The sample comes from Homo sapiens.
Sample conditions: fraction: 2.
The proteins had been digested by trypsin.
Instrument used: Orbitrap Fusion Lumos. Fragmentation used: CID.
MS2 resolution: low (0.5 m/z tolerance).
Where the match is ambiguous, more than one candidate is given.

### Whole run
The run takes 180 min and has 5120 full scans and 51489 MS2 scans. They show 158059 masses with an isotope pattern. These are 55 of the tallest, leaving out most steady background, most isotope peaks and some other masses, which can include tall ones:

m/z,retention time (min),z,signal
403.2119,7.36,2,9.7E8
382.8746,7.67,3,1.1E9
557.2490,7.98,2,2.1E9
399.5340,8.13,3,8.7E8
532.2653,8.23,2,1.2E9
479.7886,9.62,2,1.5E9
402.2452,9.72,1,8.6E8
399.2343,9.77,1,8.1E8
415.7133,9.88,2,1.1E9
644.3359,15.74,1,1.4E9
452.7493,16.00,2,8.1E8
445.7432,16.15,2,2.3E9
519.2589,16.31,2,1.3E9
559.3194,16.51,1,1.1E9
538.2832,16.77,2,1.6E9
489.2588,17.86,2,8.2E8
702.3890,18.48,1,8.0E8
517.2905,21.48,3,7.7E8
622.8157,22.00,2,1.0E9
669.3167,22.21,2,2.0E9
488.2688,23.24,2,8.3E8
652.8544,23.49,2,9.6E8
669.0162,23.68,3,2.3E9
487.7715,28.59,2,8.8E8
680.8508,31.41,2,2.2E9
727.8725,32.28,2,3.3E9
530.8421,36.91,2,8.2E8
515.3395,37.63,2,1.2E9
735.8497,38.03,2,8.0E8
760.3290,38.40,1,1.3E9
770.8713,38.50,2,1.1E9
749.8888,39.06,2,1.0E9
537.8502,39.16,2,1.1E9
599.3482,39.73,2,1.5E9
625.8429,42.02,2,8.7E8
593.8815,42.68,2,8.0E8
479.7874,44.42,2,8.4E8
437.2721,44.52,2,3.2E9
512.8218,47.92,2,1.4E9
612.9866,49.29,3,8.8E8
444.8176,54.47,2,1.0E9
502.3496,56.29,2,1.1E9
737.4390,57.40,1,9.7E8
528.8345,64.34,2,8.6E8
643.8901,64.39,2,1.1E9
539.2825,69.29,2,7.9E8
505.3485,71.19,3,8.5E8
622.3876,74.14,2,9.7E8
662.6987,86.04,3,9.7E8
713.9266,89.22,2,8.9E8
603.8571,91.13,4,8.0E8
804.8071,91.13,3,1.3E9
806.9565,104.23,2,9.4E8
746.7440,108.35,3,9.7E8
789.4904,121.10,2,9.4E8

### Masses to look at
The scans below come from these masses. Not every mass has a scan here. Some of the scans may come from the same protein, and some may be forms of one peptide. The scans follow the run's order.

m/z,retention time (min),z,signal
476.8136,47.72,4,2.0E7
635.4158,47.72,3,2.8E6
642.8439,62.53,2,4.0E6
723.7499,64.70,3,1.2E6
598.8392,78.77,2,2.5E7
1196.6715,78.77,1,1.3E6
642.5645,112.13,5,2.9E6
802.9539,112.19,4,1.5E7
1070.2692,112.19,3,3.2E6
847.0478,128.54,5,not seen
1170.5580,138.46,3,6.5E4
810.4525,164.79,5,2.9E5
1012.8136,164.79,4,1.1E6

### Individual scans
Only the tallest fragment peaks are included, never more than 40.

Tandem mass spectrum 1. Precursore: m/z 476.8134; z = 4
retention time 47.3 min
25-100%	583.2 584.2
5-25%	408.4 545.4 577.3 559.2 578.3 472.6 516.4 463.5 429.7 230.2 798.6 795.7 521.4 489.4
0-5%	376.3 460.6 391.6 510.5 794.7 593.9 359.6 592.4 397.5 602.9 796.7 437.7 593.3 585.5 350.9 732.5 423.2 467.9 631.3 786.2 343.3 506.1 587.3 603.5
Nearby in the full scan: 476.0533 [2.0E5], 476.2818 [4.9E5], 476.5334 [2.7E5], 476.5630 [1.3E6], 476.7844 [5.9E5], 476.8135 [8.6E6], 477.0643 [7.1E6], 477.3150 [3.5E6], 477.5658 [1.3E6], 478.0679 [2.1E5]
Match: [+229.1629]-IK[+229.1629]DK[+229.1629]NELK[+229.1629]
How sure: 0.99
Marked peaks:
mz,ion
343.3,b1
350.9,b2(2+)
376.3,y1
408.4,b3(2+)
472.6,p-18(4+)
489.4,y2
545.4,y5(2+)
602.9,y6(2+)
732.5,y4

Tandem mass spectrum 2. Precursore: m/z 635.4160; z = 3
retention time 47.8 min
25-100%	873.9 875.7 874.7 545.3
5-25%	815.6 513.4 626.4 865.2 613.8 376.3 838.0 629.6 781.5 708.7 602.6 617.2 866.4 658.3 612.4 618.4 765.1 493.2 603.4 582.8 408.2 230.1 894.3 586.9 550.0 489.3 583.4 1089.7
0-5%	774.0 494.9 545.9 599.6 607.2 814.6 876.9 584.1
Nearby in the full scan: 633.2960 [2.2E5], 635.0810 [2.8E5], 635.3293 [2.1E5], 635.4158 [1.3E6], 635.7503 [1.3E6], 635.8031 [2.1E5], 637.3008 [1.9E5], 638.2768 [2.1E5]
The same neutral mass as scan 1, at another charge. Shared peaks include scan 1's b3(2+), y1, y2 and y5(2+).
Match: [+229.1629]-IK[+229.1629]DK[+229.1629]NELK[+229.1629]
How sure: 0.99
Marked peaks:
mz,ion
376.3,y1
408.2,b3(2+)
489.3,y2
545.3,y5(2+)
586.9,b4(2+)
629.6,p-18(3+)
708.7,b6(2+)
765.1,b7(2+)
781.5,y7(2+)
815.6,b3
1089.7,y5

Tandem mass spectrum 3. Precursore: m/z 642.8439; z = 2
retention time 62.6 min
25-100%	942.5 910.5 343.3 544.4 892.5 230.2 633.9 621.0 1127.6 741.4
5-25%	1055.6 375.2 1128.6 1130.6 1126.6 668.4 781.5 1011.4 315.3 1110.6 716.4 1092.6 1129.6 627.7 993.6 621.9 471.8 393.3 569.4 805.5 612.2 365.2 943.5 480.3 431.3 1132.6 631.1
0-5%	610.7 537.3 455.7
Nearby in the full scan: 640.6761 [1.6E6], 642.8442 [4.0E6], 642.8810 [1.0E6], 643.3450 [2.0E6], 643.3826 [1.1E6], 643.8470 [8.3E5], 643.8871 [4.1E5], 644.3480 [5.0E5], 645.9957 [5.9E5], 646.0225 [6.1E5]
Match: [+229.1629]-YSGMLETVR
How sure: 0.99
Marked peaks:
mz,ion
365.2,a1
375.2,y3
393.3,b1
480.3,b2
537.3,b3
633.9,p-18(2+)
668.4,b4
781.5,b5
805.5,y7
892.5,y8
910.5,b6
993.6,b7-18
1011.4,b7
1092.6,b8-18
1110.6,b8

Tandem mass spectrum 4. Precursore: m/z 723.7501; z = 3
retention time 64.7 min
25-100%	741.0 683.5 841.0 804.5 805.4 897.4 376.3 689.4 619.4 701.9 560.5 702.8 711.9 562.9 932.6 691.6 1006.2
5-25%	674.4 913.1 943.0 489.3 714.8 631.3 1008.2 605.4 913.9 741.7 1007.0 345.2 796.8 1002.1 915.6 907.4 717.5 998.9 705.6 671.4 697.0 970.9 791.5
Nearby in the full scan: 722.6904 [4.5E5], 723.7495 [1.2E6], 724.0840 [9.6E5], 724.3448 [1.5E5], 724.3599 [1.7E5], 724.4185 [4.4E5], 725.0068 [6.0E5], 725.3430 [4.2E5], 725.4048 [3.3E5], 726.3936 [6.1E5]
Match: [+229.1629]-DK[+229.1629]GYTTLQDEAIK[+229.1629]
How sure: 0.99
Marked peaks:
mz,ion
345.2,b1
376.3,y1
489.3,y2
560.5,y3
562.9,b6(2+)
619.4,b7(2+)
671.4,y4-18
674.4,a2 or b8-18(2+)
683.5,b8(2+)
689.4,y4
697.0,y10-18(2+)
741.0,b9(2+)
804.5,y5
841.0,b11(2+)
897.4,b12(2+)
913.1,y12(2+)
915.6,y6-17
932.6,y6

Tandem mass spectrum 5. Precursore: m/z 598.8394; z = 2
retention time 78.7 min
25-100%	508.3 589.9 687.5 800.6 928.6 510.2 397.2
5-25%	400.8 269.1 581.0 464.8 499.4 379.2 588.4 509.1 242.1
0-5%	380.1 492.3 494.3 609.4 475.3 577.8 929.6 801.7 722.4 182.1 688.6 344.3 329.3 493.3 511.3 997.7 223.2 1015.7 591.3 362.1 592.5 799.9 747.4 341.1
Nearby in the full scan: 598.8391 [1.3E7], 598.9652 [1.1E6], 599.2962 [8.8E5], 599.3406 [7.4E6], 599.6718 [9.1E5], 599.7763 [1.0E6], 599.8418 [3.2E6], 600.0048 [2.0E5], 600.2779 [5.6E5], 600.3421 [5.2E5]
Match: [+229.1629]-SSALVIQSY
How sure: 0.99
Marked peaks:
mz,ion
182.1,y1
269.1,y2
379.2,y3-18
397.2,y3
475.3,b3
492.3,y4-18
510.2,y4
511.3,y4 isotope
588.4,b4
589.9,p-18(2+)
591.3,y5-18
609.4,y5
687.5,b5
688.6,b5 isotope
722.4,y6
800.6,b6
801.7,b6 isotope
928.6,b7
929.6,b7 isotope
997.7,b8-18
1015.7,b8

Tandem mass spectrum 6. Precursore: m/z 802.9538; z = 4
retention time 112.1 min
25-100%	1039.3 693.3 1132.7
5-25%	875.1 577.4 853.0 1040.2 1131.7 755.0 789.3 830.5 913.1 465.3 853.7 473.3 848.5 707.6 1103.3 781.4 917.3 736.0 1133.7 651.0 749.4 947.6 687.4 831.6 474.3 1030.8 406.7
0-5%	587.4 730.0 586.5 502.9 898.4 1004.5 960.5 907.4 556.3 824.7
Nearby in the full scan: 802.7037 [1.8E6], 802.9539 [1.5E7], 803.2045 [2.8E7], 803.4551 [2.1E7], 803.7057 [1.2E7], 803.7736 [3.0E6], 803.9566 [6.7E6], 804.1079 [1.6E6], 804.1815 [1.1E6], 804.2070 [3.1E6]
Match: [+229.1629]-ALYPSSVGQPFQGAYLEINK[+229.1629]NPK[+229.1629]
How sure: 0.99
Marked peaks:
mz,ion
473.3,y2 or y4(2+)
577.4,b3
586.5,y6(2+)
587.4,y3
651.0,y7(2+)
693.3,y14(3+)
707.6,y8(2+)
755.0,y16(3+)
781.4,b13(2+)
789.3,y9(2+)
824.7,y10(2+)
830.5,b6-18
831.6,b6-18 isotope
848.5,b6
853.0,y11(2+)
898.4,b15(2+)
917.3,y12(2+)
947.6,b7
1004.5,b8
1039.3,y14(2+)
1103.3,y15(2+)
1131.7,y16(2+)
1132.7,b9
1133.7,b9 isotope

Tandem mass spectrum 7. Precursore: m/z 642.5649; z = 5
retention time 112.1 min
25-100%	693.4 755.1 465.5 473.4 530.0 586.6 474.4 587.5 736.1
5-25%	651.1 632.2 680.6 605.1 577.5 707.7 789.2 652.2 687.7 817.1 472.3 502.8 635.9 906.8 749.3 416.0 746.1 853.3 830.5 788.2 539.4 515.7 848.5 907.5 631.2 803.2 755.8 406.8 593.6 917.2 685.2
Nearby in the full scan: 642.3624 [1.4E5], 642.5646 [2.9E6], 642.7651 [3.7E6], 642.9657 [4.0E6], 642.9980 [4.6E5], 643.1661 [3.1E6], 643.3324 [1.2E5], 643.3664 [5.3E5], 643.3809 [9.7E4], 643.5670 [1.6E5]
Same neutral mass as scan 6, at another charge and at about the same time. Recurring here: scan 6's y6(2+), y7(2+), y8(2+), y9(2+), y11(2+), y12(2+), y14(3+) and y16(3+).
Match: [+229.1629]-ALYPSSVGQPFQGAYLEINK[+229.1629]NPK[+229.1629]
How sure: 0.99
Marked peaks:
mz,ion
473.4,y2
530.0,y5(2+)
577.5,b3
586.6,y6(2+)
651.1,y7(2+)
693.4,y14(3+)
707.7,y8(2+)
755.1,y16(3+)
789.2,y9(2+)
817.1,b14(2+) or y18(3+)
830.5,b6-18
848.5,b6
853.3,y11(2+)
917.2,y12(2+)

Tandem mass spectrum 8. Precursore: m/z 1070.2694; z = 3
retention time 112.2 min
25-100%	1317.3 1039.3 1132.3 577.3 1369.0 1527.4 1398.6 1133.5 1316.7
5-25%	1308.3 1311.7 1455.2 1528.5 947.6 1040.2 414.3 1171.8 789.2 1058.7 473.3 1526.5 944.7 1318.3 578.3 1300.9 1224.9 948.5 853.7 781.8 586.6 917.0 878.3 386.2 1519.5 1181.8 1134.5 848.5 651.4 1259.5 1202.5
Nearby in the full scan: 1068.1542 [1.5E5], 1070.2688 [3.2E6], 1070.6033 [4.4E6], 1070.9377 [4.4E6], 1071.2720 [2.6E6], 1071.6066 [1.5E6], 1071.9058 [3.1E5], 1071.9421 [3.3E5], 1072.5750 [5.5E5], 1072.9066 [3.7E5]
Same neutral mass as scan 6, at another charge and at about the same time. The peaks in common include that scan's b3, b6, b7, y6(2+), y9(2+), y12(2+) and y14(2+).
Match: [+229.1629]-ALYPSSVGQPFQGAYLEINK[+229.1629]NPK[+229.1629]
How sure: 0.99
Marked peaks:
mz,ion
414.3,b2
473.3,y2
577.3,b3
578.3,b3 isotope
586.6,y6(2+)
781.8,b13(2+) or y17-18(3+)
789.2,y9(2+)
848.5,b6
878.3,y20(3+)
917.0,y12(2+)
944.7,y4
947.6,b7
948.5,b7 isotope
1039.3,y14(2+)
1058.7,y5
1171.8,y6
1224.9,y18(2+)
1300.9,y7
1311.7,b20(2+)
1316.7,y20(2+)
1369.0,b21(2+)
1398.6,y21(2+)
1455.2,y22(2+)

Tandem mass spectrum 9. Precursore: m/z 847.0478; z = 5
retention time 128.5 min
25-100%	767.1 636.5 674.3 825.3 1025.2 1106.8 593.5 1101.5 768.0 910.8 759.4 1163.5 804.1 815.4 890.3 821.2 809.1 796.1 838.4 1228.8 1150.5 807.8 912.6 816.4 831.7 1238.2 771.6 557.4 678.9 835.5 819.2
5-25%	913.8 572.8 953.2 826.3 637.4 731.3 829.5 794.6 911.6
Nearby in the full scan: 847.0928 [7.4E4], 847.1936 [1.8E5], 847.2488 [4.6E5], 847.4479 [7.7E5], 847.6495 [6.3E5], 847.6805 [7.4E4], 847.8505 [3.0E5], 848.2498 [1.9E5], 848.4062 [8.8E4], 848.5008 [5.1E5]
Match: [+229.1629]-DK[+229.1629]SQQVIVQGVHELYDLEETPVSWK[+229.1629]DDTER
How sure: 0.90
Marked peaks:
mz,ion
572.8,b6(2+)
678.9,b8(2+)
731.3,y10(2+)
767.1,b16(3+)
771.6,b10(2+)
819.2,y18(3+)
821.2,b11(2+)
1025.2,y15(2+)
1106.8,y16(2+)
1163.5,y17(2+)
1238.2,b26(3+)

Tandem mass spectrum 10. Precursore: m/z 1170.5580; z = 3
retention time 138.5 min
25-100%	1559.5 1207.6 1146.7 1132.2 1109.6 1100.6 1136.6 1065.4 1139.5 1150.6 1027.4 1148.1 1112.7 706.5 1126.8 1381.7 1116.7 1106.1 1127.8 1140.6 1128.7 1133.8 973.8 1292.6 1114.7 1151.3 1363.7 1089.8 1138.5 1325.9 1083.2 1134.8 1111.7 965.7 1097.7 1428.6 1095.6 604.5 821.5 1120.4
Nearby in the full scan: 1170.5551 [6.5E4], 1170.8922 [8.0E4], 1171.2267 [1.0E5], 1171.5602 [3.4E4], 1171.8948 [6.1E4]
Match: [+229.1629]-LHAVDEELASSPVC[+57.0215]MDSFQPMDDSLIAFR
How sure: 0.90
Marked peaks:
mz,ion
604.5,b9(2+)
706.5,y6
821.5,y7
1065.4,y18(2+)
1109.6,b18(2+)
1136.6,b8
1207.6,b9
1292.6,y11
1363.7,b11-18
1381.7,b11
1559.5,b26(2+)

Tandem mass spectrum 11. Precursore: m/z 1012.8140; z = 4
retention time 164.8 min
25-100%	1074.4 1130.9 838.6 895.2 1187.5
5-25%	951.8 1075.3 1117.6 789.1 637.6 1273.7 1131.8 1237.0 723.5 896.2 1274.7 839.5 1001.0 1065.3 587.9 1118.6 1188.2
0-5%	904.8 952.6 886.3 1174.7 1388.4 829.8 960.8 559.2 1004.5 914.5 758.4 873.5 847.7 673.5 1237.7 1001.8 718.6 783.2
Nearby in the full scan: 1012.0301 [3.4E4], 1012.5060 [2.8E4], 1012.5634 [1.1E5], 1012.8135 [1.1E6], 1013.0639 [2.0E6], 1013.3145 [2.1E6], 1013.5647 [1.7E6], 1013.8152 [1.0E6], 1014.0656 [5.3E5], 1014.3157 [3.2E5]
Match: [+229.1629]-TSLLDNMIGVGDMVLLEPLNEETFINNLK[+229.1629]K[+229.1629]
How sure: 0.99
Marked peaks:
mz,ion
637.6,b10(2+)
789.1,b13(2+)
838.6,b14(2+)
847.7,y10(2+)
873.5,b6
895.2,b15(2+)
951.8,b16(2+)
1004.5,b7
1074.4,y14(2+) or y5
1117.6,b8
1118.6,b8 isotope
1130.9,y15(2+)
1174.7,b9
1187.5,y16(2+)
1237.0,y17(2+)
1273.7,b10
1274.7,b10 isotope
1388.4,y20(2+)

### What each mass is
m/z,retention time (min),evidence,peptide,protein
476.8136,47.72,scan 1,[+229.1629]-IK[+229.1629]DK[+229.1629]NELK[+229.1629],MYO1B
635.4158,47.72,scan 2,[+229.1629]-IK[+229.1629]DK[+229.1629]NELK[+229.1629],MYO1B
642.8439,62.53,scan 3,[+229.1629]-YSGMLETVR,MYO10
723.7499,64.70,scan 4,[+229.1629]-DK[+229.1629]GYTTLQDEAIK[+229.1629],MYO10
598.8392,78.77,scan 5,[+229.1629]-SSALVIQSY,MYO1B
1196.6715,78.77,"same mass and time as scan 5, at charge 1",[+229.1629]-SSALVIQSY,MYO1B
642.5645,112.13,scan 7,[+229.1629]-ALYPSSVGQPFQGAYLEINK[+229.1629]NPK[+229.1629],MYO1B
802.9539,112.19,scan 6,[+229.1629]-ALYPSSVGQPFQGAYLEINK[+229.1629]NPK[+229.1629],MYO1B
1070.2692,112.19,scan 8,[+229.1629]-ALYPSSVGQPFQGAYLEINK[+229.1629]NPK[+229.1629],MYO1B
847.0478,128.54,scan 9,[+229.1629]-DK[+229.1629]SQQVIVQGVHELYDLEETPVSWK[+229.1629]DDTER,ZNG1E (or a close relative)
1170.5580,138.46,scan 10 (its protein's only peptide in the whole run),[+229.1629]-LHAVDEELASSPVC[+57.0215]MDSFQPMDDSLIAFR,GON4L (rests on one peptide)
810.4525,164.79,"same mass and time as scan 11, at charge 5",[+229.1629]-TSLLDNMIGVGDMVLLEPLNEETFINNLK[+229.1629]K[+229.1629],MYO1B
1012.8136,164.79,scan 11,[+229.1629]-TSLLDNMIGVGDMVLLEPLNEETFINNLK[+229.1629]K[+229.1629],MYO1B

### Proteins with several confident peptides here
- Scans 1, 2, 5, 6, 7, 8 and 11: 4 peptides of Unconventional myosin-Ib (MYO1B, O43795). These scans cover residues 8-37, 300-307, 752-760 and 953-975 of its 1136 residues.
- Scans 3 and 4: 2 peptides of Unconventional myosin-X (MYO10, Q9HD67). These scans cover residues 659-667 and 1559-1571 of its 2058 residues.